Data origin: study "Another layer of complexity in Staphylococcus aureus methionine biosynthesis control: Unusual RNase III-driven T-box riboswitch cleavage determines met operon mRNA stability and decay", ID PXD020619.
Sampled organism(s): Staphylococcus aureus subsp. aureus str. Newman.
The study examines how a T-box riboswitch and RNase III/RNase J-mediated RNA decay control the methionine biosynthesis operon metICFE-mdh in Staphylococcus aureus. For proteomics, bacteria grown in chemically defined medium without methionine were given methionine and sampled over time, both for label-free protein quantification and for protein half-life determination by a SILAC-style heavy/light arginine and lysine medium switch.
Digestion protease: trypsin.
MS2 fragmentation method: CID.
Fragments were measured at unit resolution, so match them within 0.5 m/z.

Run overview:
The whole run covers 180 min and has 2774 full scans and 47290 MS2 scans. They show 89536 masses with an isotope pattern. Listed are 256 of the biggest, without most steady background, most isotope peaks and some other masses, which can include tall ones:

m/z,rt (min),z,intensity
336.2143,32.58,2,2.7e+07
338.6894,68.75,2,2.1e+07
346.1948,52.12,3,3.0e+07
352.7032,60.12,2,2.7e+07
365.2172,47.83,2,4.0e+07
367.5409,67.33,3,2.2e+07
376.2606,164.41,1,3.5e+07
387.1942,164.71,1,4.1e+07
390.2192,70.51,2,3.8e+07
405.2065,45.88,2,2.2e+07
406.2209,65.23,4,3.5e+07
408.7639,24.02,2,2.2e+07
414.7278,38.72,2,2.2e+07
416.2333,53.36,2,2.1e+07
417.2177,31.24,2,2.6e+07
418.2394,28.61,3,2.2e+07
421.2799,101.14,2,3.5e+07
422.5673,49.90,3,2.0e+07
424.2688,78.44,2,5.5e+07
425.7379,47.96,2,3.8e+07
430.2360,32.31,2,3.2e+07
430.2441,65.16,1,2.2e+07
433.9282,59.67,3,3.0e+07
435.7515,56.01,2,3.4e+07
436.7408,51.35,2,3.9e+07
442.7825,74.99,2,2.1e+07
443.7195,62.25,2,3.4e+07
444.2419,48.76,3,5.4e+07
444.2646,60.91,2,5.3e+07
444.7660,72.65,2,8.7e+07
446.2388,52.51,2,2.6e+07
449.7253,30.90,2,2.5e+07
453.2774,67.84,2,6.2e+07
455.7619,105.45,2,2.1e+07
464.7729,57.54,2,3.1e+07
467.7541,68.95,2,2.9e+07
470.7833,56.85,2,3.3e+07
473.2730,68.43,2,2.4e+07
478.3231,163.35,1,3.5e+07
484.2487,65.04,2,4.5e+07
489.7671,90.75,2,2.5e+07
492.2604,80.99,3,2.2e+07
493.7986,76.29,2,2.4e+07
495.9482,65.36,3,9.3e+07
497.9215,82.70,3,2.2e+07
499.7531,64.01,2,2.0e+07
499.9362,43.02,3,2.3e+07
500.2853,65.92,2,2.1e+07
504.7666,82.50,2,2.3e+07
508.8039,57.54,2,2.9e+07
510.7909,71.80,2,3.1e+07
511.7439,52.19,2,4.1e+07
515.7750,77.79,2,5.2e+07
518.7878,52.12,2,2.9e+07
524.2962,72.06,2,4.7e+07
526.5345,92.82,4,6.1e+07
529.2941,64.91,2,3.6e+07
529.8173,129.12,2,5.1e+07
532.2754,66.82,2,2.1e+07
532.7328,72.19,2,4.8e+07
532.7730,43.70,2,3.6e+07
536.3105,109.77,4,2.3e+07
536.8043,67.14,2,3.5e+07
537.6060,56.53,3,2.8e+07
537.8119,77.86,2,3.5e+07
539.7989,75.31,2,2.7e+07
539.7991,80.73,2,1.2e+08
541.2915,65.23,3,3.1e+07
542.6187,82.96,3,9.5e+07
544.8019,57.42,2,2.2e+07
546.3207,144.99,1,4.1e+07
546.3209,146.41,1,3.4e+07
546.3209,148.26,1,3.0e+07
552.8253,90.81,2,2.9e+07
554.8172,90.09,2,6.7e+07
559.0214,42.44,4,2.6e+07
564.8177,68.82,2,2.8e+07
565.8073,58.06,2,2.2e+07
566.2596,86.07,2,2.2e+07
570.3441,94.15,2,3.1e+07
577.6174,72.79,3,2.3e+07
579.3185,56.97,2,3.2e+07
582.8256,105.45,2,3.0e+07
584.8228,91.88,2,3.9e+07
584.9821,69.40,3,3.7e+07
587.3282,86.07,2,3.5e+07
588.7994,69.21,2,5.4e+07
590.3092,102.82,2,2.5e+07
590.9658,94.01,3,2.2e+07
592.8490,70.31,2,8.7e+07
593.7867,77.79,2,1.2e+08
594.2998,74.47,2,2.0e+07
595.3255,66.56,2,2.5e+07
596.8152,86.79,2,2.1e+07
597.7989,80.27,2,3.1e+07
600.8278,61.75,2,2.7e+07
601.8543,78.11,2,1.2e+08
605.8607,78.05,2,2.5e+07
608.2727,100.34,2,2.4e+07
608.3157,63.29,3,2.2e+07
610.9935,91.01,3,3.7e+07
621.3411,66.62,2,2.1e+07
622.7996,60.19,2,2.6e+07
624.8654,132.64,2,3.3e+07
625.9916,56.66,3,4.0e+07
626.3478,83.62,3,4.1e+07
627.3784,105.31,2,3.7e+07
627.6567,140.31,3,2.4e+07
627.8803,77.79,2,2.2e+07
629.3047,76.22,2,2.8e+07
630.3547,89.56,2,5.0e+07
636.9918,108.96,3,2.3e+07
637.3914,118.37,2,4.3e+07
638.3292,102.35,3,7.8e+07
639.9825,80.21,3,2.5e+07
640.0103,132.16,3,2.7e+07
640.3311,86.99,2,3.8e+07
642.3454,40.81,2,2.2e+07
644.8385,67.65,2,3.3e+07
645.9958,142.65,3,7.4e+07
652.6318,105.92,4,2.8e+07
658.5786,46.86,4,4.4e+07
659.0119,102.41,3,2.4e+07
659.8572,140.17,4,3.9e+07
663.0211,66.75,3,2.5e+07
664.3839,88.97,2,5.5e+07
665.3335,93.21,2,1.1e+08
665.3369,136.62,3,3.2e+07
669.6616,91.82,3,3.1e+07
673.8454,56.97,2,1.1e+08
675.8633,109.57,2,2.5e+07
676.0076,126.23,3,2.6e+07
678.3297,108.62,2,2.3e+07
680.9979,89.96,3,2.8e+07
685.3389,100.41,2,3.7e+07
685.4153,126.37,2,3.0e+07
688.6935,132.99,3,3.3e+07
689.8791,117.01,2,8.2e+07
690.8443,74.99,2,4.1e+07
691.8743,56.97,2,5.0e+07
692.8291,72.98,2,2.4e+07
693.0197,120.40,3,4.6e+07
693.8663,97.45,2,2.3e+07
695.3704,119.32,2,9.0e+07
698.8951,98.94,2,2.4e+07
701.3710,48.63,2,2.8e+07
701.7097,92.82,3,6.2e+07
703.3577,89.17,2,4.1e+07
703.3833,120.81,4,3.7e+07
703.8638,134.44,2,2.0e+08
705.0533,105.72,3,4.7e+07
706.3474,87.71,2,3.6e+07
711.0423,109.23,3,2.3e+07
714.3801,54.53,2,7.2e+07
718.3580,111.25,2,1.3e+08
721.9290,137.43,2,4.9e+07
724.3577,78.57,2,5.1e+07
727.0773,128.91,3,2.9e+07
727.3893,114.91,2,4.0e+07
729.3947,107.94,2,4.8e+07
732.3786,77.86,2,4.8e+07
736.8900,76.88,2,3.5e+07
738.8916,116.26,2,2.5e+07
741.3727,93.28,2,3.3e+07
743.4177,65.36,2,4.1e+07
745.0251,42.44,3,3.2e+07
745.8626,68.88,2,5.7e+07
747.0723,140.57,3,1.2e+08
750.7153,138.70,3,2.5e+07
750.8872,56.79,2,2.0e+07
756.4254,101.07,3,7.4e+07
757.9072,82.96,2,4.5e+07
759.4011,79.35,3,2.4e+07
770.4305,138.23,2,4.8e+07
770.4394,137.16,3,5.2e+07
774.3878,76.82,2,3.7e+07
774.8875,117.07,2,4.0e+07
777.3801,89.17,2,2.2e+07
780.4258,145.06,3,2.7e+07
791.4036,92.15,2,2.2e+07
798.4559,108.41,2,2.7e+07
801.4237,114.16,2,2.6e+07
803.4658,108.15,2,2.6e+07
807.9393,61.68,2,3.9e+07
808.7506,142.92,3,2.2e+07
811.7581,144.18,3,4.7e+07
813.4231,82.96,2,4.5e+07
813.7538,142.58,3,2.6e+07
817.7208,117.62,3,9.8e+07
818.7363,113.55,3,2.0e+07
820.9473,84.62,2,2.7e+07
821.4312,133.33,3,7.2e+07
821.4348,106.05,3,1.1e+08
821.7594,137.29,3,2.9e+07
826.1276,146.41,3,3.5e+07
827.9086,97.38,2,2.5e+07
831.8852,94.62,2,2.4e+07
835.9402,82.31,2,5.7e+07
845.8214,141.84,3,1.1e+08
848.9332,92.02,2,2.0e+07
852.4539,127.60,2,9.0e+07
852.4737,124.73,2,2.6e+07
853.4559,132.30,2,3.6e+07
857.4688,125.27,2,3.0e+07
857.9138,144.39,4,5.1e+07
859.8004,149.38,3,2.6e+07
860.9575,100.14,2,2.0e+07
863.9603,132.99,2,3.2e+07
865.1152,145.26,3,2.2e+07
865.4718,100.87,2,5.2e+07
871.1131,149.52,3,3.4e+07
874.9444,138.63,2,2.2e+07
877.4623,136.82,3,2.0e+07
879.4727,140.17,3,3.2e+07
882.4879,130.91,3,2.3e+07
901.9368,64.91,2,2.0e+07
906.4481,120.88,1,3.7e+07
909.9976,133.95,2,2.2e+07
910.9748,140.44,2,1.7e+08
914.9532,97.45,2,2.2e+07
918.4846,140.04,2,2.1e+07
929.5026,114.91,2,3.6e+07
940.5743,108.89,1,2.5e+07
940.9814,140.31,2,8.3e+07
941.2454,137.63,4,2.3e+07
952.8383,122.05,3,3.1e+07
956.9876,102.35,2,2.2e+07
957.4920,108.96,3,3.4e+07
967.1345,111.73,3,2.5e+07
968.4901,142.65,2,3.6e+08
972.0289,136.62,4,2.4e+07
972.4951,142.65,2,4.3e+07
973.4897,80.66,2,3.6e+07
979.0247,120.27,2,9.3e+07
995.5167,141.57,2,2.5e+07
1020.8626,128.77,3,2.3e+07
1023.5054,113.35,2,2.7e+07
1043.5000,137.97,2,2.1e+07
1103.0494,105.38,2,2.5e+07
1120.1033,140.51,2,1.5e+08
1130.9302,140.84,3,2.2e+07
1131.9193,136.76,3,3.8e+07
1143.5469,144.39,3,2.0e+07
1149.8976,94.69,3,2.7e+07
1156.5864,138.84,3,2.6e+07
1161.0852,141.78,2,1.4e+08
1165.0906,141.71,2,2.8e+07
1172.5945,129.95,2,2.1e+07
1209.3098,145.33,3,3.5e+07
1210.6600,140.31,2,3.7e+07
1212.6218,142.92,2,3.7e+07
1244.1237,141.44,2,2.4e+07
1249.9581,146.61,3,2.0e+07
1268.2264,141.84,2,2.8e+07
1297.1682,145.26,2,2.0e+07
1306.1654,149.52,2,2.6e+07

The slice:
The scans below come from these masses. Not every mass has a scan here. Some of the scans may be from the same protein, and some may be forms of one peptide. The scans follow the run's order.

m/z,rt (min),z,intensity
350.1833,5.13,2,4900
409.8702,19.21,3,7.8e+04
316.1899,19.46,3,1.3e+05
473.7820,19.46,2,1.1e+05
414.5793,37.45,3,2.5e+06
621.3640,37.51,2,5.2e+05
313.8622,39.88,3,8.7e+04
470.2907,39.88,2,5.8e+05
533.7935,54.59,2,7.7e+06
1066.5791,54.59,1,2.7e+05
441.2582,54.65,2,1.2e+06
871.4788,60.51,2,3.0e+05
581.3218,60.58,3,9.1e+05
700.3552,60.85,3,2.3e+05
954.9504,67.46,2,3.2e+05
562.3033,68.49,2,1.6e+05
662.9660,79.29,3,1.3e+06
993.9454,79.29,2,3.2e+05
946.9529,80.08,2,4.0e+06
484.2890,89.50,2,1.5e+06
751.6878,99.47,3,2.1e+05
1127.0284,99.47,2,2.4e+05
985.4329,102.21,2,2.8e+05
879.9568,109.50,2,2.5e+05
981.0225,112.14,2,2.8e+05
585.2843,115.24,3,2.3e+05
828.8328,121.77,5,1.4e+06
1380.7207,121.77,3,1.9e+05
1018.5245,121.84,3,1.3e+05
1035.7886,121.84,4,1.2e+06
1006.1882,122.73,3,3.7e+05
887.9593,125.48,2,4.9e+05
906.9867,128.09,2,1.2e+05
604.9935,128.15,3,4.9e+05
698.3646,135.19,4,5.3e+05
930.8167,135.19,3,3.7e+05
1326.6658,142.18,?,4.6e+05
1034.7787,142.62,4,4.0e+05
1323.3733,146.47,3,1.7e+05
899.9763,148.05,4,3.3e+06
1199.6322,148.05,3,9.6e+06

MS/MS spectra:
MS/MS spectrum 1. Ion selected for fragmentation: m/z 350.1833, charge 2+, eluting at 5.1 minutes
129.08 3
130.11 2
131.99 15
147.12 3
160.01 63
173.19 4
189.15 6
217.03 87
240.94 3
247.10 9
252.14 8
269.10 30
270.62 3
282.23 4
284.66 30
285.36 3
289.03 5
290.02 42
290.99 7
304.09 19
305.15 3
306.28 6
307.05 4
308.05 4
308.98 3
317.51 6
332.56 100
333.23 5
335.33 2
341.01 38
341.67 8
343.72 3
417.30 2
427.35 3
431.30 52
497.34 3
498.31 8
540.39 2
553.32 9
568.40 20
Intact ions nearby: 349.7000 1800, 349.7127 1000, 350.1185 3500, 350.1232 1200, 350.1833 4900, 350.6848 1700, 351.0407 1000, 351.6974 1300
Fragment ions: y5 = 431.30 | precursor-H2O 2+ = 341.01 | y6 2+ = 284.66 | b2 = 269.10 | y6 = 568.40 | b6 = 553.32 | y1 = 147.12
Candidate sequences:
1) MHGGVAK (65%)

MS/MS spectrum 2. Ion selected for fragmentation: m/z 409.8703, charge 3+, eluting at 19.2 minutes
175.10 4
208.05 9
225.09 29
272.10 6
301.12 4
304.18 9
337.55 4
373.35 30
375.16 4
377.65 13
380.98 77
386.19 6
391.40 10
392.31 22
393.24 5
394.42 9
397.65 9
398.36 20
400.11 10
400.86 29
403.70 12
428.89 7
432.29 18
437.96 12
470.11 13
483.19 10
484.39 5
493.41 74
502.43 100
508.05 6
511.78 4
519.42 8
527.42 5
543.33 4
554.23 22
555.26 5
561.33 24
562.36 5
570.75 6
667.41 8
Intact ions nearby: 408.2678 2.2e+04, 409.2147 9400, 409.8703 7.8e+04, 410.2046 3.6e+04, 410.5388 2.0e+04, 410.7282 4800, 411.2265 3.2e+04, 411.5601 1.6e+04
Fragment ions: y8 2+ = 502.43 | y9 3+ = 380.98 | y8-H2O 2+ = 493.41 | y6 2+ = 373.35 | b2 = 225.09 | y4 = 561.33 | b5 = 554.23 | y3 = 432.29 | y7 2+ = 437.96 | b4 = 483.19 | y2 = 304.18 | b6 = 667.41 | y7-H2O 2+ = 428.89 | y9 2+ = 570.75 | b9 2+ = 527.42 | y4 isotope = 562.36 | b5 isotope = 555.26 | y4-H2O = 543.33 | y1 = 175.10
Candidate sequences:
1) SHEEALEKER (99%)

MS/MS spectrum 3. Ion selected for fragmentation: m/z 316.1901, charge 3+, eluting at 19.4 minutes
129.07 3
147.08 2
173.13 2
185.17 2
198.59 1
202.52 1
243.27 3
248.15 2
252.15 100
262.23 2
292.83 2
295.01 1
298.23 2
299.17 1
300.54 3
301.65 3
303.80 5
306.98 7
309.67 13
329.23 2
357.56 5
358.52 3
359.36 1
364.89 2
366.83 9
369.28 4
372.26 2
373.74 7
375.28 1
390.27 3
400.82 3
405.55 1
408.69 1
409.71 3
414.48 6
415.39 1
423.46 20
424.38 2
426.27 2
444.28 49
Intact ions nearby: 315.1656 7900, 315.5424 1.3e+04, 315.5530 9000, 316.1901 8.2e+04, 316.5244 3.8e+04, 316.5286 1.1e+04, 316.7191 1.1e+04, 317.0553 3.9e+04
Fragment ions: y4 2+ = 252.15 | b4 = 444.28 | y5 2+ = 309.67 | y6 2+ = 373.74 | y3 = 390.27 | b7 2+ = 400.82 | a2 = 173.13
Candidate sequences:
1) SIKDLKDK (99%)

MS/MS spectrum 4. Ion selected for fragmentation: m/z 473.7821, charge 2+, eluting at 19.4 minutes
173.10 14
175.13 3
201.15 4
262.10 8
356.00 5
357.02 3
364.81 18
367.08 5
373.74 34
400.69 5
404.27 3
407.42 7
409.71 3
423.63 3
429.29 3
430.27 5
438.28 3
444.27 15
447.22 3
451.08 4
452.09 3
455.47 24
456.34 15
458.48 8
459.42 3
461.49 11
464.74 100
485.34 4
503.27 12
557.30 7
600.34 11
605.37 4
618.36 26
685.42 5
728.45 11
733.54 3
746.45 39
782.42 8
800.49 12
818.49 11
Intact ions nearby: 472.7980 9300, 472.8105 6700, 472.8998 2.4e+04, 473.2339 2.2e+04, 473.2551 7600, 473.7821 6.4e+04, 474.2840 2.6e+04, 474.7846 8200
Fragment ions: precursor-H2O 2+ = 464.74 | y6 = 746.45 | y6 2+ = 373.74 | y5 = 618.36 | y6-H2O 2+ = 364.81 | b4 = 444.27 | a2 = 173.10 | y4 = 503.27 | b7 = 800.49 | y6-H2O = 728.45 | y5-H2O = 600.34 | b7-H2O = 782.42 | y2 = 262.10 | b5 = 557.30 | b6 = 685.42 | y7 2+ = 430.27 | y4-H2O = 485.34 | b2 = 201.15
Candidate sequences:
1) SIKDLKDK (99%)

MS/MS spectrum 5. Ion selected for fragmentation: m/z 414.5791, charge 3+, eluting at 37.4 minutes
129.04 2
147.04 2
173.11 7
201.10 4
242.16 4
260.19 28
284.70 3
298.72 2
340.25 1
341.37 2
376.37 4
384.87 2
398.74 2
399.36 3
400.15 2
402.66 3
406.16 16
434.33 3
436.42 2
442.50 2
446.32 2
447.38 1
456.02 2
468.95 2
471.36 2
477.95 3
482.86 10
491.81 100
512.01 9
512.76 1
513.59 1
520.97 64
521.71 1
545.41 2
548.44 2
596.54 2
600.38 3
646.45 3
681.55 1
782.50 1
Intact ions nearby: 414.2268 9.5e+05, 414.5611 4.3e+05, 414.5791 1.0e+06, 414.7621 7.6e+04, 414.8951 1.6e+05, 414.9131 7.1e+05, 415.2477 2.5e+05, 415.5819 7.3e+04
Fragment ions: b9 2+ = 491.81 | y2 = 260.19 | b9-H2O 2+ = 482.86 | y10 3+ = 376.37 | y2-H2O = 242.16 | y6 = 646.45 | b8 2+ = 434.33 | y1-H2O = 129.04 | y5 = 545.41 | b5 2+ = 298.72
Candidate sequences:
1) DRKPVTVADLK (99%)

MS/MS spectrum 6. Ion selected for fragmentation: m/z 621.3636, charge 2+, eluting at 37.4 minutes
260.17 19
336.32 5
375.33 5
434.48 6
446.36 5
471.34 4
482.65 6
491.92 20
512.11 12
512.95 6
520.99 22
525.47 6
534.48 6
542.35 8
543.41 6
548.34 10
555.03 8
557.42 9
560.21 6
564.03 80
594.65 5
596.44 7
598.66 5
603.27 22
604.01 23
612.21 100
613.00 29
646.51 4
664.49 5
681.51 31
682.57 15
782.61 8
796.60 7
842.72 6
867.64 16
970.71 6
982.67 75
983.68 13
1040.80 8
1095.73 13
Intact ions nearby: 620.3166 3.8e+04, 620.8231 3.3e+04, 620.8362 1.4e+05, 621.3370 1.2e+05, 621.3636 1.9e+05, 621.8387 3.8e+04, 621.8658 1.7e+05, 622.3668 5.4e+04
The same neutral mass as scan 5, in a different charge state and at about the same time. Shared peaks include that scan's b8 2+, b9 2+, y2 and y6.
Fragment ions: precursor-H2O 2+ = 612.21 | y10 2+ = 564.03 | b9 = 982.67 | b9 2+ = 491.92 | y2 = 260.17 | b8 = 867.64 | b9 isotope = 983.68 | b10 = 1095.73 | b10 2+ = 548.34 | y10-H2O 2+ = 555.03 | b7 = 796.60 | b5 = 596.44 | b8 2+ = 434.48 | y8 = 842.72 | y9 = 970.71 | y4 = 446.36 | y3 = 375.33 | y6 = 646.51
Candidate sequences:
1) DRKPVTVADLK (99%)

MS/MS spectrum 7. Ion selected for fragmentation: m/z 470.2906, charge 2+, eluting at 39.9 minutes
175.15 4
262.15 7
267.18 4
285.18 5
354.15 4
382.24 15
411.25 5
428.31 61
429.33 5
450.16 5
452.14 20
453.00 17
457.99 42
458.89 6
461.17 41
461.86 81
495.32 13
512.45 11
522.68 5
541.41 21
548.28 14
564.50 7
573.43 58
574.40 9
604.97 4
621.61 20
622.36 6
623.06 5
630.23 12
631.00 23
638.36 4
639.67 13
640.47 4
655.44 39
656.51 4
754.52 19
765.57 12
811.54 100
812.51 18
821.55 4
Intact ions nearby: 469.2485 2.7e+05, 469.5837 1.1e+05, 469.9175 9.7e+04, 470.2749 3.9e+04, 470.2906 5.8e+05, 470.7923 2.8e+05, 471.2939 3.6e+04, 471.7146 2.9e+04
Fragment ions: y8 = 811.54 | y4 = 428.31 | precursor-H2O 2+ = 461.17 | y6 = 655.44 | y5 = 541.41 | y7 = 754.52 | y8 isotope = 812.51 | b4-NH3 = 382.24 | b5-NH3 = 495.32 | b8 = 765.57 | b5 = 512.45 | y4 isotope = 429.33 | y4-NH3 = 411.25 | b3 = 285.18 | y6 isotope = 656.51 | y1 = 175.15 | b3-H2O = 267.18
Candidate sequences:
1) KGVNLPGVR (99%)

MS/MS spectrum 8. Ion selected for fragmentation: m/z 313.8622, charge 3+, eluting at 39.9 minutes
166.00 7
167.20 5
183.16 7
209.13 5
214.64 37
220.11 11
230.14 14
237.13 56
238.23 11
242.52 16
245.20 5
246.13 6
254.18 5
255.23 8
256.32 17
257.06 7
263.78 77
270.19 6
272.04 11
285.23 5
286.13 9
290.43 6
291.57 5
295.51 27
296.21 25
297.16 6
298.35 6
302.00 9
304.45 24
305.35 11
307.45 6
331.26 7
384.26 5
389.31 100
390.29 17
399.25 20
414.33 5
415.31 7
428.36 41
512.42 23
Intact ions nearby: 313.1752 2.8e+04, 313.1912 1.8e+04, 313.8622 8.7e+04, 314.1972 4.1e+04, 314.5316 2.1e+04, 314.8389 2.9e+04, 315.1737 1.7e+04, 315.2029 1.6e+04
Same neutral mass as scan 7, at another charge and at about the same time. The peaks in common include that scan's b3, b5 and y4.
Fragment ions: y4 = 428.36 | y4 2+ = 214.64 | b6-H2O 2+ = 296.21 | b5 = 512.42 | b4 = 399.25 | y3 = 331.26 | b3 = 285.23
Candidate sequences:
1) KGVNLPGVR (90%)

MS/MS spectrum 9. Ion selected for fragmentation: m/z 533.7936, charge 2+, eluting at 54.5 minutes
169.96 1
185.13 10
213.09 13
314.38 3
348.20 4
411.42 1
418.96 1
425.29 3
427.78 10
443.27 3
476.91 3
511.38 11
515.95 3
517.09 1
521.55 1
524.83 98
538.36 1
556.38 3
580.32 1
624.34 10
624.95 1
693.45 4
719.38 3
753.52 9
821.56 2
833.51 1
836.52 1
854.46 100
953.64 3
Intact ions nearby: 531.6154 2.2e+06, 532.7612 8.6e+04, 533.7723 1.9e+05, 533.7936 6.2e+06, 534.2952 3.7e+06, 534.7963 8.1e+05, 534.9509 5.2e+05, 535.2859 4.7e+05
Fragment ions: y8 = 854.46 | precursor-H2O 2+ = 524.83 | b2 = 213.09 | y5 = 511.38 | y8 2+ = 427.78 | a2 = 185.13 | y6 = 624.34 | y7 = 753.52 | y4 = 348.20 | b4 = 443.27 | b5 = 556.38 | y9 = 953.64 | b4-H2O = 425.29 | b3 = 314.38 | b6 = 719.38 | b8 = 833.51 | b5-H2O = 538.36
Candidate sequences:
1) IVTEIYGGSK (99%)

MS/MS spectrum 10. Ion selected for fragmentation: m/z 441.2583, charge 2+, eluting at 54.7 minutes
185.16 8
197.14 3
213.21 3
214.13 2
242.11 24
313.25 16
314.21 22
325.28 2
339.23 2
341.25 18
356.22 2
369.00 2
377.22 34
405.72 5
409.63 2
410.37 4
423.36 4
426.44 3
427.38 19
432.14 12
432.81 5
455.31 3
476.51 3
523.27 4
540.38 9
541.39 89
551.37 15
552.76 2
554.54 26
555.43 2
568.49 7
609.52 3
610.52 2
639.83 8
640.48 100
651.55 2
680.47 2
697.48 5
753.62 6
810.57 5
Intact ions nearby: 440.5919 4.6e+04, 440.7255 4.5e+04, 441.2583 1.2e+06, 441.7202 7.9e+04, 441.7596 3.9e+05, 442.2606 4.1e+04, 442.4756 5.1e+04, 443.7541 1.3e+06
Fragment ions: y5 = 640.48 | y4 = 541.39 | y6 2+ = 377.22 | b3 = 242.11 | y2 = 314.21 | y3 = 427.38 | b4 = 341.25 | b6-NH3 = 551.37 | precursor-H2O 2+ = 432.14 | y1 = 185.16 | b6 = 568.49 | y6 = 753.62 | y7 = 810.57 | b7 = 697.48 | y3-NH3 = 410.37 | y4-H2O = 523.27 | b5 = 455.31 | b7-NH3 = 680.47
Candidate sequences:
1) AGIVNLER[Label:13C(6)15N(4)] (99%)

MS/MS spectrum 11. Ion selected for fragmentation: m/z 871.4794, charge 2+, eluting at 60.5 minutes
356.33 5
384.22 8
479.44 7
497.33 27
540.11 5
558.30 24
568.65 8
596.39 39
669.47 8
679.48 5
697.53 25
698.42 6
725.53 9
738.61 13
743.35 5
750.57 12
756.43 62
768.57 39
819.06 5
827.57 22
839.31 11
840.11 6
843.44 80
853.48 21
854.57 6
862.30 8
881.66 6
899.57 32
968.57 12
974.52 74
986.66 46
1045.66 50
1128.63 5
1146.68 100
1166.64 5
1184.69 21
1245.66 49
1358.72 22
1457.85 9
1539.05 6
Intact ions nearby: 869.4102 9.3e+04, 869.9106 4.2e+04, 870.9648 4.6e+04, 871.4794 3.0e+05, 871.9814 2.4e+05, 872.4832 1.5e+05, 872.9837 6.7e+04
Fragment ions: y12 = 1146.68 | y9 = 843.44 | y10 = 974.52 | y8 = 756.43 | y11 = 1045.66 | y13 = 1245.66 | b10 = 986.66 | b6 = 596.39 | b8 = 768.57 | b9 = 899.57 | b5 = 497.33 | b7 = 697.53 | y6 = 558.30 | y14 = 1358.72 | b12 = 1184.69 | b10-H2O = 968.57 | b8-H2O = 750.57 | y15 = 1457.85 | a7 = 669.47 | b4 = 384.22 | b5-H2O = 479.44 | b7 isotope = 698.42 | b9-H2O = 881.66 | b12-H2O = 1166.64 | y12-H2O = 1128.63 | b7-H2O = 679.48 | a4 = 356.33
Candidate sequences:
1) GKVVLVTAMSPTPAGEGK (99%)

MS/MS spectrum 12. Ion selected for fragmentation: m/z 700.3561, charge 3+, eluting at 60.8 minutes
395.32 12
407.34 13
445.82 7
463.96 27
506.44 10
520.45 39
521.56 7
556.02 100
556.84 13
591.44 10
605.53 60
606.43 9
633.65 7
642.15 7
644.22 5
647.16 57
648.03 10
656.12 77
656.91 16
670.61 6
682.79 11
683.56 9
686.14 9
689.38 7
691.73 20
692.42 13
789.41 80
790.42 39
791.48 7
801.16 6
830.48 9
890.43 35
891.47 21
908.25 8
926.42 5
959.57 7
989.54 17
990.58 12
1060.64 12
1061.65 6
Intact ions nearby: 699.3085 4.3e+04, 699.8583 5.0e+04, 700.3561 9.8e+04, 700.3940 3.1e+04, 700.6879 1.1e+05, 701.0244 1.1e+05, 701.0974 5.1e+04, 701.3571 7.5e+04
Fragment ions: b9 2+ = 556.02 | y7 = 789.41 | b11 2+ = 656.12 | b10 2+ = 605.53 | b11-H2O 2+ = 647.16 | b8 2+ = 520.45 | y7 isotope = 790.42 | y8 = 890.43 | b7 2+ = 463.96 | y8 isotope = 891.47 | y9 = 989.54 | b6 2+ = 407.34 | y6 = 692.42 | y7 2+ = 395.32 | y9 isotope = 990.58 | y10 = 1060.64 | y8 2+ = 445.82 | y10 isotope = 1061.65 | b7 = 926.42 | y12 2+ = 644.22
Candidate sequences:
1) [Carbamidomethyl]-YRPHSDIIAVTPSEETAR (25%)
2) YRPH[Carbamidomethyl]SDIIAVTPSEETAR (15%)

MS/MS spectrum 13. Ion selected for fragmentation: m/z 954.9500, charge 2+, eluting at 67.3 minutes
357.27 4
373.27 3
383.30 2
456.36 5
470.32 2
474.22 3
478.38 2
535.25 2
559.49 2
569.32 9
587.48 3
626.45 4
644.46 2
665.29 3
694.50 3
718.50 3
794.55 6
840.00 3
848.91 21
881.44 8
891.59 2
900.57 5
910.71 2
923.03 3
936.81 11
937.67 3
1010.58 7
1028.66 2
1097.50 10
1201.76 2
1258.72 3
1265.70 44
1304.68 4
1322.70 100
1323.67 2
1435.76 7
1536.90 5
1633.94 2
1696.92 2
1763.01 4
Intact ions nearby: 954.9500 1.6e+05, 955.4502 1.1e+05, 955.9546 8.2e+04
Fragment ions: y12 = 1322.70 | y11 = 1265.70 | y15 2+ = 848.91 | y9 = 1097.50 | b5-H2O = 569.32 | y7 = 881.44 | y13 = 1435.76 | b4-H2O = 456.36 | y14 = 1536.90 | b6-H2O = 626.45 | b16 = 1763.01 | y12-H2O = 1304.68 | y15-H2O 2+ = 840.00 | y13 2+ = 718.50 | b5 = 587.48 | y5 = 665.29 | b4 = 474.22 | b3 = 373.27 | y12 isotope = 1323.67 | a5 = 559.49 | y15 = 1696.92 | b10 = 1028.66 | b15 = 1633.94 | b6 = 644.46
Candidate sequences:
1) IVC[Carbamidomethyl]TIGPASESEEM[Oxidation]IEK (99%)

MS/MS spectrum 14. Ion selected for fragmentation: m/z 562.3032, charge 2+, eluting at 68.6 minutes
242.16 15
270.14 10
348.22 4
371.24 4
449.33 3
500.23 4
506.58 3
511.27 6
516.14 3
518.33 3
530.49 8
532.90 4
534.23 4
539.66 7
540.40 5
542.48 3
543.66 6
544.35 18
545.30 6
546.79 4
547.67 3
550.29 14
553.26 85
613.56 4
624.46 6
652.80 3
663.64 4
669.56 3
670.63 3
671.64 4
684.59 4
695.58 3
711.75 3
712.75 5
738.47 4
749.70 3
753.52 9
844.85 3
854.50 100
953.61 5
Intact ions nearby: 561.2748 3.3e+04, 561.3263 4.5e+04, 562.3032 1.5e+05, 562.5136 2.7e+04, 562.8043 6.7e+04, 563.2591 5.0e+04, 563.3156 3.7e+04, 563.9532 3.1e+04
Compared with scan 9, the neutral mass is about 57.02 Da heavier. Recurring here: that scan's y4, y5, y6, y7, y8 and y9. Shifted by that mass: that scan's b2 to 270.14, b3 to 371.24, b4 to 500.23, b5 to 613.56.
Fragment ions: y8 = 854.50 | precursor-H2O 2+ = 553.26 | a2 = 242.16 | b2 = 270.14 | y7 = 753.52 | y5 = 511.27 | y6 = 624.46 | y9 = 953.61 | y4 = 348.22 | b4 = 500.23 | b5 = 613.56 | b3 = 371.24
Candidate sequences:
1) [Carbamidomethyl]-IVTEIYGGSK (85%)

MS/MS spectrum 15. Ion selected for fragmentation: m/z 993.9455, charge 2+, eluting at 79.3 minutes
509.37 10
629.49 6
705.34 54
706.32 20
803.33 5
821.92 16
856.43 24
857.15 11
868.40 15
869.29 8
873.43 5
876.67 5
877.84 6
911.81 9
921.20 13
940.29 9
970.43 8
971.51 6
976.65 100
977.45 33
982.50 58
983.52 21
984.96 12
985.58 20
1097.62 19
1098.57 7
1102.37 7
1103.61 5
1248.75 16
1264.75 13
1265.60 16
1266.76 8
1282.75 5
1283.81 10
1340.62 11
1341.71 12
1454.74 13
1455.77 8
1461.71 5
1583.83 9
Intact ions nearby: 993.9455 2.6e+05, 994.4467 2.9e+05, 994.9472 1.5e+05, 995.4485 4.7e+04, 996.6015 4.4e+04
Fragment ions: y8 = 982.50 | y6 = 705.34 | y14 2+ = 856.43 | y8 isotope = 983.52 | y6 isotope = 706.32 | y9 = 1097.62 | b10-NH3 or y10-H2O = 1265.60 | y7 = 868.40 | y12 = 1454.74 | b10-H2O = 1264.75 | b15 2+ or y15-H2O 2+ = 921.20 | precursor-H2O 2+ = 984.96 | y11 = 1340.62 | y4 = 509.37 | y10 = 1283.81 | y13 = 1583.83 | y12 isotope = 1455.77 | y7 isotope = 869.29 | y9 isotope = 1098.57 | b5-H2O = 629.49 | b12-NH3 = 1461.71 | b7-NH3 = 873.43 | b10 = 1282.75
Candidate sequences:
1) QFKENGWDNYPVC[Carbamidomethyl]MAK (99%)

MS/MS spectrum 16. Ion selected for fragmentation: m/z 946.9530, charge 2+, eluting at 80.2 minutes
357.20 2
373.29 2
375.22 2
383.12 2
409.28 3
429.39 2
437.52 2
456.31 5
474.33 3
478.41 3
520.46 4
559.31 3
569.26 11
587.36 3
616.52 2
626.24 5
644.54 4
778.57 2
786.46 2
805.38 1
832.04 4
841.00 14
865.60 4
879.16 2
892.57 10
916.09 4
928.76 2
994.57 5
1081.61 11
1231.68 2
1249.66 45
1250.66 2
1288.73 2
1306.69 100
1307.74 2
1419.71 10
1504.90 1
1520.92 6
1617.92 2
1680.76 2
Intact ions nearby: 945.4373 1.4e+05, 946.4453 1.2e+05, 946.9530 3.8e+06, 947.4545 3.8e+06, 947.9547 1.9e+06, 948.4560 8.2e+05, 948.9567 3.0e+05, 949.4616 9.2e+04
Against scan 13, this peptide measures about 15.99 Da lighter. Shared peaks include that scan's b3, b4, b5 and b6. Moved by the same mass: that scan's b15 to 1617.92, y7 to 865.60, y9 to 1081.61, y11 to 1249.66, y12 to 1306.69.
Fragment ions: y12 = 1306.69 | y11 = 1249.66 | y15 2+ = 841.00 | b5-H2O = 569.26 | y9 = 1081.61 | y13 = 1419.71 | y14 = 1520.92 | b6-H2O = 626.24 | y8 = 994.57 | b4-H2O = 456.31 | y4 = 520.46 | y7 = 865.60 | y15-H2O 2+ = 832.04 | b6 = 644.54 | b5 = 587.36 | a5 = 559.31 | b4 = 474.33 | y11-H2O = 1231.68 | b15 = 1617.92 | y12 isotope = 1307.74 | y12-H2O = 1288.73 | b3 = 373.29 | y11 isotope = 1250.66 | y6 = 778.57
Candidate sequences:
1) IVC[Carbamidomethyl]TIGPASESEEMIEK (99%)

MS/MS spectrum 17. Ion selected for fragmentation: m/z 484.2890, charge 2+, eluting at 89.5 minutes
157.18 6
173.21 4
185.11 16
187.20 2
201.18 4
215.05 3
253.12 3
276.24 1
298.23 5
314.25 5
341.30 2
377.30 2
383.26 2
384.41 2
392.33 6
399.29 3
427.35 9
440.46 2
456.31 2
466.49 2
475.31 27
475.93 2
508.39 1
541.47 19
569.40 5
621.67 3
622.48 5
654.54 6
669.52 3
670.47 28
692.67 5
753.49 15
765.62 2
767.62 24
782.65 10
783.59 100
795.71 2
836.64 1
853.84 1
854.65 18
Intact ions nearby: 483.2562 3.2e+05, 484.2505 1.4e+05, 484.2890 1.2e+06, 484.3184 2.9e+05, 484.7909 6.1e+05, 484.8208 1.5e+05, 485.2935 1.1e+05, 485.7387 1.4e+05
Fragment ions: y6 = 783.59 | y5 = 670.47 | precursor-H2O 2+ = 475.31 | y7 = 854.65 | b2 = 185.11 | a2 = 157.18 | y6 2+ = 392.33 | y4 = 569.40 | b3 = 298.23 | b4 = 399.29 | y6-H2O = 765.62 | y6-H2O 2+ = 383.26 | y2 = 341.30
Candidate sequences:
1) IALTEVWK[Label:13C(6)15N(2)] (99%)

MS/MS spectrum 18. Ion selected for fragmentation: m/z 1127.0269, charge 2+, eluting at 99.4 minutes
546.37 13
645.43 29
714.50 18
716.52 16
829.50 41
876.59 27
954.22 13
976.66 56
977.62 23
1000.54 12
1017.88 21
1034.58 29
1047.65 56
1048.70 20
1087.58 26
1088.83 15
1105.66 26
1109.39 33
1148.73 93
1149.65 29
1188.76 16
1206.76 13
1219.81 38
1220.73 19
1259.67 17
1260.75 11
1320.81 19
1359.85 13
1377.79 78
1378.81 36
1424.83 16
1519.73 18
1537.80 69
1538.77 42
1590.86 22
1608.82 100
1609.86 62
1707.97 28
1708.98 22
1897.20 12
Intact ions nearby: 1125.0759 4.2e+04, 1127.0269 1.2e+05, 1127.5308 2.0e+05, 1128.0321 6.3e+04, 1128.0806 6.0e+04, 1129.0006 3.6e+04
Fragment ions: y15 = 1608.82 | y10 = 1148.73 | y13 = 1377.79 | y14 = 1537.80 | y15 isotope = 1609.86 | y8 = 976.66 | y9 = 1047.65 | y14 isotope = 1538.77 | y7 = 829.50 | y11 = 1219.81 | y13 isotope = 1378.81 | b6 = 645.43 | y10 isotope = 1149.65 | b10 = 1034.58 | y16 = 1707.97 | b8 = 876.59 | b11-H2O = 1087.58 | b11 = 1105.66 | y8 isotope = 977.62 | y15-H2O = 1590.86 | y16 isotope = 1708.98 | y9 isotope = 1048.70 | y11 isotope = 1220.73 | y12 = 1320.81 | y6 = 714.50 | y14-H2O = 1519.73 | b13-H2O = 1259.67 | b14 = 1424.83 | b7 = 716.52 | b12-H2O = 1188.76 | b12 = 1206.76 | y18 2+ = 954.22 | b5 = 546.37 | y13-H2O = 1359.85
Candidate sequences:
1) AFQQAVAC[Carbamidomethyl]GTATAFDEDLATR[Label:13C(6)15N(4)] (99%)

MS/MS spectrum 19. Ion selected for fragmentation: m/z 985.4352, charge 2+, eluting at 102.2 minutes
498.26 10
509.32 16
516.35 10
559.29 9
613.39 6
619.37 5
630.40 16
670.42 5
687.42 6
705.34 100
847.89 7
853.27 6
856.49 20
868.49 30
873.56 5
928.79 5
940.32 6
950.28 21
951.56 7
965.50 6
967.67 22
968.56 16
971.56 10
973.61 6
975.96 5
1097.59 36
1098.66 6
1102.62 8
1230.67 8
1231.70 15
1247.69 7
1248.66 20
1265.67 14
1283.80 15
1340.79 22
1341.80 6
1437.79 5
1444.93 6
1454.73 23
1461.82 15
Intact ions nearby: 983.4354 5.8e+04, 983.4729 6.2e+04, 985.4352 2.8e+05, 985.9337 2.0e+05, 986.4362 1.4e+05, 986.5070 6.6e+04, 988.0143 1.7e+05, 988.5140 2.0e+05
Relative to scan 15, the neutral mass is about 17.02 Da lighter. Recurring here: that scan's y4, y6, y7, y9, y10, y11 and y12. Shifted by that mass: scan 15's b10 to 1265.67.
Fragment ions: y6 = 705.34 | y9 = 1097.59 | y7 = 868.49 | y12 = 1454.73 | y11 = 1340.79 | b10-NH3 = 1248.66 | b7-NH3 = 856.49 | y4 = 509.32 | b5 = 630.40 | y10 = 1283.80 | b12 = 1461.82 | b10 = 1265.67 | b4-H2O = 498.26 | b8-NH3 = 971.56 | b4 = 516.35 | b9 = 1102.62 | b10-H2O = 1247.69 | y8-NH3 = 965.50 | b5-NH3 = 613.39 | y9 isotope = 1098.66 | y11 isotope = 1341.80 | y12-NH3 = 1437.79 | b7 = 873.56 | b6-NH3 = 670.42
Candidate sequences:
1) [Gln->pyro-Glu]-QFKENGWDNYPVC[Carbamidomethyl]MAK (99%)

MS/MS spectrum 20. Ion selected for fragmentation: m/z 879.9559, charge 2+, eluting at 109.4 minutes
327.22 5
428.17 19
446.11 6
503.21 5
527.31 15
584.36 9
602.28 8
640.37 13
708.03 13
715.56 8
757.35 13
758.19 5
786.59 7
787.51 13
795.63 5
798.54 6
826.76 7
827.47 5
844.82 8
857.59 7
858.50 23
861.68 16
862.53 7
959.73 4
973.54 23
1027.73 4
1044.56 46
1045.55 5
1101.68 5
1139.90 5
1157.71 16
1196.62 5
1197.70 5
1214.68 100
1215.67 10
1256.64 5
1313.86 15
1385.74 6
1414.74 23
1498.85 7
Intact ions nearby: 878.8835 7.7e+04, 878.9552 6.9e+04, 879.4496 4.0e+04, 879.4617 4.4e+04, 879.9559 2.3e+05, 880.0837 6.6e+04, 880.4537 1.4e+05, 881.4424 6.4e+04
Fragment ions: y11 = 1214.68 | y9 = 1044.56 | y8 = 973.54 | y13 = 1414.74 | y7 = 858.50 | b4-H2O = 428.17 | y10 = 1157.71 | b5-H2O = 527.31 | y12 = 1313.86 | y6 = 787.51 | y14 2+ = 757.35 | y13 2+ = 708.03 | y5 = 640.37 | y11 isotope = 1215.67 | b6-H2O = 584.36 | b6 = 602.28 | b7 = 715.56 | b8 = 786.59 | b14 = 1498.85 | b13 = 1385.74 | b12 = 1256.64 | y9 isotope = 1045.55 | y11-NH3 = 1197.70 | y11-H2O = 1196.62 | y4 = 503.21 | b3-H2O = 327.22 | b11-H2O = 1101.68
Candidate sequences:
1) [Carbamidomethyl]-STVTVGLADAFHELNK (70%)

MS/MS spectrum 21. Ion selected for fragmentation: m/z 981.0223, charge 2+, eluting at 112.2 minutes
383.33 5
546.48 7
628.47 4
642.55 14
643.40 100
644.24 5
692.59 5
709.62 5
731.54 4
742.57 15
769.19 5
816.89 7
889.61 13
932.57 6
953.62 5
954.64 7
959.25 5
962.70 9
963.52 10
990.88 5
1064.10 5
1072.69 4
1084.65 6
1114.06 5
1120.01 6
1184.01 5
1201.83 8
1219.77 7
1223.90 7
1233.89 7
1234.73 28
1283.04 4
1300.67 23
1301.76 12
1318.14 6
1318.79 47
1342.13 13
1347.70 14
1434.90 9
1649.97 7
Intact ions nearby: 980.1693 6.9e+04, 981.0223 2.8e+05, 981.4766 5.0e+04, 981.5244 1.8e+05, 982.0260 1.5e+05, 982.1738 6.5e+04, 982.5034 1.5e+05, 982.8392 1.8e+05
Fragment ions: y5 = 643.40 | b12 = 1318.79 | y10 = 1234.73 | b12-H2O = 1300.67 | y6 = 742.57 | y11 = 1347.70 | y7 = 889.61 | y12 = 1434.90 | b11-H2O = 1201.83 | b11 = 1219.77 | y4 = 546.48 | b9-NH3 = 954.64 | y3 = 383.33 | y5 isotope = 644.24 | b7-H2O = 709.62 | b9-H2O = 953.62 | b10 = 1072.69
Candidate sequences:
1) VIVTNSIDETFVPYVEK[Label:13C(6)15N(2)] (99%)

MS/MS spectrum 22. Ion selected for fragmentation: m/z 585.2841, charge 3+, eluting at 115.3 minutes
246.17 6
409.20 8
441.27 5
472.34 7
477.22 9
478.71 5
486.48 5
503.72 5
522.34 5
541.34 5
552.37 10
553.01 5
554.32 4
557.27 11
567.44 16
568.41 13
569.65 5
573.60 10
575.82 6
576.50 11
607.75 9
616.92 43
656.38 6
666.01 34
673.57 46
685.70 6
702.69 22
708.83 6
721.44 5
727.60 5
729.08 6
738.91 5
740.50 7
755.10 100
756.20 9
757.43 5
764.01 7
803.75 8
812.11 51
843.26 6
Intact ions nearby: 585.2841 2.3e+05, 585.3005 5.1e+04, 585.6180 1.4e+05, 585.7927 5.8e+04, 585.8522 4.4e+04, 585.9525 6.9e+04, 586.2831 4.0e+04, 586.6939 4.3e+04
Fragment ions: y11 2+ = 755.10 | y12 2+ = 812.11 | y10 2+ = 673.57 | y9 2+ = 616.92 | y8 2+ = 552.37 | b3 = 409.20 | y5 = 740.50 | b2 = 246.17 | b4 = 522.34 | y3 = 441.27 | y4 = 554.32
Candidate sequences:
1) MNYLESLYWIHER (99%)

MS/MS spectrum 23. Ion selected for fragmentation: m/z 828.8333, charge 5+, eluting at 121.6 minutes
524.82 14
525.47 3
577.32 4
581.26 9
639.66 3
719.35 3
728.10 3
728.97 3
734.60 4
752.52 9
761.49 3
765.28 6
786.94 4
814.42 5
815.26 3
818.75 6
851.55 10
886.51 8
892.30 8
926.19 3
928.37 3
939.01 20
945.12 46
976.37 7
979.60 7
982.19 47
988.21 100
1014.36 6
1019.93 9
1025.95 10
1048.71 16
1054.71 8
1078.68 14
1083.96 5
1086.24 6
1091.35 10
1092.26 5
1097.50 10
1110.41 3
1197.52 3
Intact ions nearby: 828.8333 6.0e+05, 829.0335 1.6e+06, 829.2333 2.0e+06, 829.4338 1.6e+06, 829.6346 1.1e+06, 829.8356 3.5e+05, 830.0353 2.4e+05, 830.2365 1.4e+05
Fragment ions: y29 3+ = 988.21 | y28 3+ = 945.12 | y28-H2O 3+ = 939.01 | b10-H2O or y31-H2O 3+ = 1048.71 | y30 3+ = 1025.95 | b8 = 851.55 | y32 3+ = 1097.50 | b7 = 752.52 | y30-H2O 3+ or y30-NH3 3+ = 1019.93 | b9 = 979.60 | y5 = 577.32 | b5 = 525.47 | y7 = 761.49
Candidate sequences:
1) DAIKPNLVQSIEGTPALVHGGPFANIAHGC[Carbamidomethyl]NSILATETAR (90%)

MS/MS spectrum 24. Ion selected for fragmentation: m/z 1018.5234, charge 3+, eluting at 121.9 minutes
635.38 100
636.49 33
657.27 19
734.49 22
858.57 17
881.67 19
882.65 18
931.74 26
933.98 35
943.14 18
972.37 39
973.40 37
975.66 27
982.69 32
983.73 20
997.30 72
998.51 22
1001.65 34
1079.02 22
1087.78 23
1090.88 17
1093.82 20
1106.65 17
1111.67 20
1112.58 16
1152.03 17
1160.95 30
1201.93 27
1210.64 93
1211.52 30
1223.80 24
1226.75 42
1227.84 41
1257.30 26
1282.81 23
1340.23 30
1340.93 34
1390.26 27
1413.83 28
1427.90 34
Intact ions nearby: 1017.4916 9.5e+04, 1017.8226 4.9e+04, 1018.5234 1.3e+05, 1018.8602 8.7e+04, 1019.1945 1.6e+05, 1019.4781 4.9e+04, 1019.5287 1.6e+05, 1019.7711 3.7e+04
Fragment ions: y5 = 635.38 | y10 = 1226.75 | y10 isotope = 1227.84 | b18 2+ = 972.37 | y5 isotope = 636.49 | y8 = 982.69 | b21 2+ = 1160.95 | y6 = 734.49 | y8 isotope = 983.73 | y9 = 1111.67 | y7 = 881.67 | b8 = 858.57 | y9 isotope = 1112.58
Candidate sequences:
1) DLEGKDLSDKVIVTNSIDETFVPYVEK (90%)

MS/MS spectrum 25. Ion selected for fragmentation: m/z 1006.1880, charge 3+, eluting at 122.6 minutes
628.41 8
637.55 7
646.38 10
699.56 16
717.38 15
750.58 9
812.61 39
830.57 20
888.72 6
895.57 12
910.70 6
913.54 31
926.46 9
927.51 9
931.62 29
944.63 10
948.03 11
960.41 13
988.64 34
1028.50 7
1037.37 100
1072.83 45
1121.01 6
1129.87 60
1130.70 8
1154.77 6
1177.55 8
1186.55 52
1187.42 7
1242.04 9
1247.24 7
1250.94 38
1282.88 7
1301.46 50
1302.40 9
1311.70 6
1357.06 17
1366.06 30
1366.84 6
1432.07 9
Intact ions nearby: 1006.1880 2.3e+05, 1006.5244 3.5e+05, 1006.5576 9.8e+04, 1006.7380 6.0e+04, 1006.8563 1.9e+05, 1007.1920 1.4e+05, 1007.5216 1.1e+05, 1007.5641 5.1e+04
Fragment ions: y18 2+ = 1037.37 | y20 2+ = 1129.87 | y21 2+ = 1186.55 | y23 2+ = 1301.46 | y19 2+ = 1072.83 | y22 2+ = 1250.94 | y17 2+ = 988.64 | y24 2+ = 1366.06 | y24-H2O 2+ = 1357.06 | y16 2+ = 960.41 | b9 = 944.63 | b6 = 646.38 | y22-H2O 2+ = 1242.04 | y6 = 750.58 | b9-NH3 = 927.51 | b9-H2O = 926.46 | b26 2+ = 1432.07 | b6-H2O = 628.41 | b23 2+ = 1247.24 | y5 = 637.55 | y10 = 1282.88 | y9 = 1154.77
Candidate sequences:
1) TGQETEINAPGPHITSTQFEQLLQQIK[Label:13C(6)15N(2)] (99%)

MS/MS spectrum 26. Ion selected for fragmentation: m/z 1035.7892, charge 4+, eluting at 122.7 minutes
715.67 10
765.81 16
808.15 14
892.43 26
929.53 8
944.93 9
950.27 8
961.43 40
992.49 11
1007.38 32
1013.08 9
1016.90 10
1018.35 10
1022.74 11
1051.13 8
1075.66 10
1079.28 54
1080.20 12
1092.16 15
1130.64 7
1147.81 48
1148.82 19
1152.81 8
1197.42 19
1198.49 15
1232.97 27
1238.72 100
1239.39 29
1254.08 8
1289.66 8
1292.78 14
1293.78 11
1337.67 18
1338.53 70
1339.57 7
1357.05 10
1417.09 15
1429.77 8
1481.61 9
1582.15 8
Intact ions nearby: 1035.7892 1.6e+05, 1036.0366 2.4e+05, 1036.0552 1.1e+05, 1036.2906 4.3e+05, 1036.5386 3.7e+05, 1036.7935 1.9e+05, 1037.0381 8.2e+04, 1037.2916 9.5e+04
Fragment ions: y36 3+ = 1238.72 | y21 2+ = 1079.28 | y22 2+ = 1147.81 | y9 = 961.43 | y26 3+ = 892.43 | y23 2+ = 1197.42 | y26 2+ or a13 = 1337.67 | y28 2+ = 1417.09 | y12 = 1292.78 | y12 isotope = 1293.78 | b19 2+ = 992.49 | y13 2+ = 715.67 | y10 = 1075.66 | y29 2+ = 1481.61 | b28 3+ = 950.27 | y13 = 1429.77 | y24 2+ = 1254.08 | y33 3+ = 1130.64
Candidate sequences:
1) DAIKPNLVQSIEGTPALVHGGPFANIAHGC[Carbamidomethyl]NSILATETAR (90%)

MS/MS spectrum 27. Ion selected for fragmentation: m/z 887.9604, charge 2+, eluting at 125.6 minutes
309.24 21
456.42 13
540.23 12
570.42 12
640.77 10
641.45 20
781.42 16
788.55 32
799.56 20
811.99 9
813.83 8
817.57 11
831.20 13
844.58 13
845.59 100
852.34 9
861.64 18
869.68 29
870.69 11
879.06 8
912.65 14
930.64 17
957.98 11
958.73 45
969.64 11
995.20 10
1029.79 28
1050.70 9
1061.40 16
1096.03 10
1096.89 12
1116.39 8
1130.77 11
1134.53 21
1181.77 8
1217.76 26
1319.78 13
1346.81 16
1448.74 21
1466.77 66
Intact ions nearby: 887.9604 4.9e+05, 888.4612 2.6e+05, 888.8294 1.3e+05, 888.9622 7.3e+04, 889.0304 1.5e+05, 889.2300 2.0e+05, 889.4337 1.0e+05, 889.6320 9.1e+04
Fragment ions: y9 = 845.59 | b15 = 1466.77 | y10 = 958.73 | y8 = 788.55 | y11 = 1029.79 | y13 = 1217.76 | b15-H2O = 1448.74 | y3 = 309.24 | y7 = 641.45 | b8-H2O = 799.56 | b9 = 930.64 | y14 = 1346.81 | b9-H2O = 912.65 | y4 = 456.42 | b14 = 1319.78 | y6 = 570.42 | y12 = 1130.77 | b8 = 817.57 | b10-H2O = 969.64 | precursor-H2O 2+ = 879.06
Candidate sequences:
1) TLDVESTALGFAGGFPGK[Label:13C(6)15N(2)] (99%)

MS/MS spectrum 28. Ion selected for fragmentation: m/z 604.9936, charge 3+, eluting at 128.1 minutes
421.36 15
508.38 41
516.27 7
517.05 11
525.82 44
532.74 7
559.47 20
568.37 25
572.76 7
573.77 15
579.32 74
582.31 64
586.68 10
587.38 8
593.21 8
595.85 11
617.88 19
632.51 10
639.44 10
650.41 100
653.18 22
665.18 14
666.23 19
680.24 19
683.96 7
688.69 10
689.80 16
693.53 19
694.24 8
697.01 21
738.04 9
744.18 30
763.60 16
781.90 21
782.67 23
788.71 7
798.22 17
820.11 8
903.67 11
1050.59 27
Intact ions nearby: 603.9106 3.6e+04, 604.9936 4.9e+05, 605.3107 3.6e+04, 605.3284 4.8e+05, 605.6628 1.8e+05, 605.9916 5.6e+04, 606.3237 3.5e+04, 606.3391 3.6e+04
Fragment ions: y6 = 650.41 | y5 = 579.32 | b10 2+ = 582.31 | b9 2+ = 525.82 | y4 = 508.38 | b9 = 1050.59 | b13 2+ = 697.01 | b11 2+ = 617.88 | y7 = 763.60 | y3 = 421.36 | b8 = 903.67 | b9-H2O 2+ = 517.05 | y6-H2O = 632.51 | b15 2+ = 820.11 | b7 = 788.71
Candidate sequences:
1) FGIKENVDFIAASFVR (99%)

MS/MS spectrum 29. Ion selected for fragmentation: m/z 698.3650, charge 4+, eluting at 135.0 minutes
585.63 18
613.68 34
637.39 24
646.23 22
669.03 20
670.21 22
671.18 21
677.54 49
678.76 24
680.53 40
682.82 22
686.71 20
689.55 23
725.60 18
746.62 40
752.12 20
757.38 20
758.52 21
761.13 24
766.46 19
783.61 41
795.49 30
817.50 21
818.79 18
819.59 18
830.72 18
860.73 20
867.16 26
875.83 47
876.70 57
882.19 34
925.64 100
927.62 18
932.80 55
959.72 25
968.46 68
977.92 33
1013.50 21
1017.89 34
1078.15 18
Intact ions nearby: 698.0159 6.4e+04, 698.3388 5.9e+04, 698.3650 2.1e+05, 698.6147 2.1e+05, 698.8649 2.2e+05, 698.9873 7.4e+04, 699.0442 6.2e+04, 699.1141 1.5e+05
Fragment ions: y17 2+ or b18-H2O 2+ = 968.46 | y16 2+ = 932.80 | y15 2+ = 875.83 | y13 2+ = 783.61 | b12 2+ or b17 3+ = 613.68 | y18 2+ = 1017.89 | b18 2+ = 977.92 | y5 = 637.39 | b19 2+ = 1013.50 | b7 = 757.38 | y6 = 766.46 | y14 2+ = 818.79 | b9 = 927.62
Candidate sequences:
1) KFGVEPVVAINAFIHDTDAEVEYVK (99%)

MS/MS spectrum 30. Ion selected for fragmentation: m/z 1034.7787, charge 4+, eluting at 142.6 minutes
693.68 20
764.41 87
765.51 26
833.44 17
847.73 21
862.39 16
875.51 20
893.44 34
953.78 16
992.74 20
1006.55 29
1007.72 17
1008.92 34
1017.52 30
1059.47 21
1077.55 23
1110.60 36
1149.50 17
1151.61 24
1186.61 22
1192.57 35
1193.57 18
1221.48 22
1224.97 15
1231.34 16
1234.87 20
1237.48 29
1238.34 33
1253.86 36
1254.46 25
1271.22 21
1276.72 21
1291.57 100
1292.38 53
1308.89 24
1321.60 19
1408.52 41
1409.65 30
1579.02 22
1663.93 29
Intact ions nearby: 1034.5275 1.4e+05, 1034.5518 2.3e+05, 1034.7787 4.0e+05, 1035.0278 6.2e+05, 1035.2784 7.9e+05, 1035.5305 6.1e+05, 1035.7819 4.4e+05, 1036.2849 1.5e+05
Fragment ions: y36 3+ = 1291.57 | y6 = 764.41 | y35 3+ = 1253.86 | y31 3+ = 1110.60 | y10 = 1192.57 | y7 = 893.44 | y8 = 1006.55 | y23 2+ = 1237.48 | b15 = 1663.93 | y6 isotope = 765.51 | y9 = 1077.55 | b22 2+ or y33 3+ = 1186.61 | b36 3+ = 1276.72 | y7-H2O = 875.51 | y11 = 1321.60 | y10 isotope = 1193.57 | y8 isotope = 1007.72 | y34 3+ or b35-H2O 3+ = 1224.97
Candidate sequences:
1) [Delta:H(2)C(2)]-THLSDLDIANQSTLQPIKDIAASVGISEDALEPYGHYK (65%)

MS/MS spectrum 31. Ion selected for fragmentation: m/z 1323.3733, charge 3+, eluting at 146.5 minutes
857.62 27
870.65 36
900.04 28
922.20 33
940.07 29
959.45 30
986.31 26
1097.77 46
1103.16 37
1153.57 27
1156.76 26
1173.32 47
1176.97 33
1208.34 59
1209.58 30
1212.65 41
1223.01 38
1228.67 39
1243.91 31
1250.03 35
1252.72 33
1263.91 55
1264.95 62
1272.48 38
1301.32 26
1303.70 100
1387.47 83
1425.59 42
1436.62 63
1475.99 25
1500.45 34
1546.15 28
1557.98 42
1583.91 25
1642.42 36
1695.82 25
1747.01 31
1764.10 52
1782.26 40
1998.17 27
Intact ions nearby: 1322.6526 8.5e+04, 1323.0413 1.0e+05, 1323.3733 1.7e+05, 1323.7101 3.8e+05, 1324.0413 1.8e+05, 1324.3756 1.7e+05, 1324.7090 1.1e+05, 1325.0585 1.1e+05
Fragment ions: y20 2+ = 1208.34 | y9 or b11 = 1097.77 | y21 2+ = 1272.48 | y25 2+ = 1500.45 | b19 = 1998.17
Candidate sequences:
1) GGVDLANEVLEVIDQPNSFKPLYELELPLEQKIEK at M+1 (45%)
2) GGVDLANEVLEVIDQPNSFKPLYELELPLEQ[Deamidated]KIEK (5%)

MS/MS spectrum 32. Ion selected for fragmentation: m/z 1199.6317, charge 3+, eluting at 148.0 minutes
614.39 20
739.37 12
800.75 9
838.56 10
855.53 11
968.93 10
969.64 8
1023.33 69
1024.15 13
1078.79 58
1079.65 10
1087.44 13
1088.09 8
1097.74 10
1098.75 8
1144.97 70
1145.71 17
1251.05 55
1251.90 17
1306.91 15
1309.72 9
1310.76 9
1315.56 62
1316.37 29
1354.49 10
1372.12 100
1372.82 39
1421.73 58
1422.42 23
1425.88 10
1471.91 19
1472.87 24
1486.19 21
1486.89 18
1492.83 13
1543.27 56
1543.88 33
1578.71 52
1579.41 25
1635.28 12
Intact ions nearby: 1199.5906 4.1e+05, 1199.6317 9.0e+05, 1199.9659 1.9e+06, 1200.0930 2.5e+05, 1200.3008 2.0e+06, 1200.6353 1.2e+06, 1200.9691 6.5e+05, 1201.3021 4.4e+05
Fragment ions: y23 2+ = 1372.12 | y19 2+ = 1144.97 | y17 2+ = 1023.33 | y22 2+ = 1315.56 | y24 2+ = 1421.73 | y26 2+ = 1543.27 | y21 2+ = 1251.05 | y27 2+ = 1578.71 | y25 2+ = 1486.19 | y5 = 614.39 | y12 = 1471.91 | y18 2+ = 1087.44 | b8-NH3 = 739.37 | y28 2+ = 1635.28 | b9 = 855.53 | b11 = 1097.74 | y7-H2O or b9-NH3 = 838.56 | y13 2+ = 800.75 | b13 isotope = 1310.76 | b13 = 1309.72 | y8 = 969.64
Candidate sequences:
1) GGVDLANEVLEVIDQPNSFKPLYELELPLEQK (99%)

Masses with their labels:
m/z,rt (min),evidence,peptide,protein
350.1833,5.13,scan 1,MHGGVAK (uncertain),"fhs, if the peptide is right"
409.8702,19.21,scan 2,SHEEALEKER,NERD domain-containing protein (A0A0H3K8W5)
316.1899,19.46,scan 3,SIKDLKDK,fhs
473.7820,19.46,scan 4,SIKDLKDK,fhs
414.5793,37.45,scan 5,DRKPVTVADLK,fhs
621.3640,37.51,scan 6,DRKPVTVADLK,fhs
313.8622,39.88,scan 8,KGVNLPGVR,pyk
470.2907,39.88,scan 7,KGVNLPGVR,pyk
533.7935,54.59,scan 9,IVTEIYGGSK,fhs
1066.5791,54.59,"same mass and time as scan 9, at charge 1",IVTEIYGGSK,fhs
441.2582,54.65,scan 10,AGIVNLER[Label:13C(6)15N(4)],fhs
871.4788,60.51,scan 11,GKVVLVTAMSPTPAGEGK,fhs
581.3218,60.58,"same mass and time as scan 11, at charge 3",GKVVLVTAMSPTPAGEGK,fhs
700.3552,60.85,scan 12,[Carbamidomethyl]-YRPHSDIIAVTPSEETAR (only a guess),"pyk, if the peptide is right"
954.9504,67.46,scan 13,IVC[Carbamidomethyl]TIGPASESEEM[Oxidation]IEK,pyk
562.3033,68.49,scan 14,[Carbamidomethyl]-IVTEIYGGSK,fhs
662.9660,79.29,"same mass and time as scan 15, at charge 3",QFKENGWDNYPVC[Carbamidomethyl]MAK,fhs
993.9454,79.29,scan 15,QFKENGWDNYPVC[Carbamidomethyl]MAK,fhs
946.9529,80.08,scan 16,IVC[Carbamidomethyl]TIGPASESEEMIEK,pyk
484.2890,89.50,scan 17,IALTEVWK[Label:13C(6)15N(2)],fhs
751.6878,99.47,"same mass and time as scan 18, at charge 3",AFQQAVAC[Carbamidomethyl]GTATAFDEDLATR[Label:13C(6)15N(4)],fruB
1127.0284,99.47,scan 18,AFQQAVAC[Carbamidomethyl]GTATAFDEDLATR[Label:13C(6)15N(4)],fruB
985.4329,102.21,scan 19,[Gln->pyro-Glu]-QFKENGWDNYPVC[Carbamidomethyl]MAK,fhs
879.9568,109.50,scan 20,[Carbamidomethyl]-STVTVGLADAFHELNK (uncertain),"fhs, if the peptide is right"
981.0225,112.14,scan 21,VIVTNSIDETFVPYVEK[Label:13C(6)15N(2)],pyk
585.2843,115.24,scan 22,MNYLESLYWIHER,folC
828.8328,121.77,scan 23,DAIKPNLVQSIEGTPALVHGGPFANIAHGC[Carbamidomethyl]NSILATETAR,fhs
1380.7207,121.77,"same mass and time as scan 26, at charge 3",DAIKPNLVQSIEGTPALVHGGPFANIAHGC[Carbamidomethyl]NSILATETAR,fhs
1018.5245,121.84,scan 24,DLEGKDLSDKVIVTNSIDETFVPYVEK,pyk
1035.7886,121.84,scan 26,DAIKPNLVQSIEGTPALVHGGPFANIAHGC[Carbamidomethyl]NSILATETAR,fhs
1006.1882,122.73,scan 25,TGQETEINAPGPHITSTQFEQLLQQIK[Label:13C(6)15N(2)],fruB
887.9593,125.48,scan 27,TLDVESTALGFAGGFPGK[Label:13C(6)15N(2)],fruB
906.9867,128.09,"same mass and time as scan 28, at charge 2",FGIKENVDFIAASFVR,pyk
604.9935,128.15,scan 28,FGIKENVDFIAASFVR,pyk
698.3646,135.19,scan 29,KFGVEPVVAINAFIHDTDAEVEYVK,fhs
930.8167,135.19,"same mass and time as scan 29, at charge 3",KFGVEPVVAINAFIHDTDAEVEYVK,fhs
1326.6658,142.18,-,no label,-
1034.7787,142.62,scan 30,[Delta:H(2)C(2)]-THLSDLDIANQSTLQPIKDIAASVGISEDALEPYGHYK (uncertain),"fhs, if the peptide is right"
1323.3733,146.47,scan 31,GGVDLANEVLEVIDQPNSFKPLYELELPLEQKIEK at M+1 (only a guess),"fhs, if the peptide is right"
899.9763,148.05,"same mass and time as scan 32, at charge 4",GGVDLANEVLEVIDQPNSFKPLYELELPLEQK,fhs
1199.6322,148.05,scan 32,GGVDLANEVLEVIDQPNSFKPLYELELPLEQK,fhs

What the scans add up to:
- Scans 3, 4, 5, 6, 9, 10, 11, 14, 15, 17, 19, 23, 26, 29 and 32: 10 peptides of Formate--tetrahydrofolate ligase (fhs, A6QHR5). These scans cover residues 54-71, 211-218, 229-239, 250-289, 355-362, 369-393, 403-410, 415-446, 450-459 and 472-487 of its 555 residues. Scans 1, 20, 30 and 31 may belong here too.
- Scans 7, 8, 13, 16, 21, 24 and 28: 5 peptides of Pyruvate kinase (pyk, Q99TG5). These scans cover residues 6-22, 156-164, 180-195 and 499-525 of its 585 residues. Scan 12 may belong here too.
- Scans 18, 25 and 27: 3 peptides of Tagatose-6-phosphate kinase (fruB, A0A0H3KF02). These scans cover residues 48-65, 95-121 and 268-288 of its 306 residues.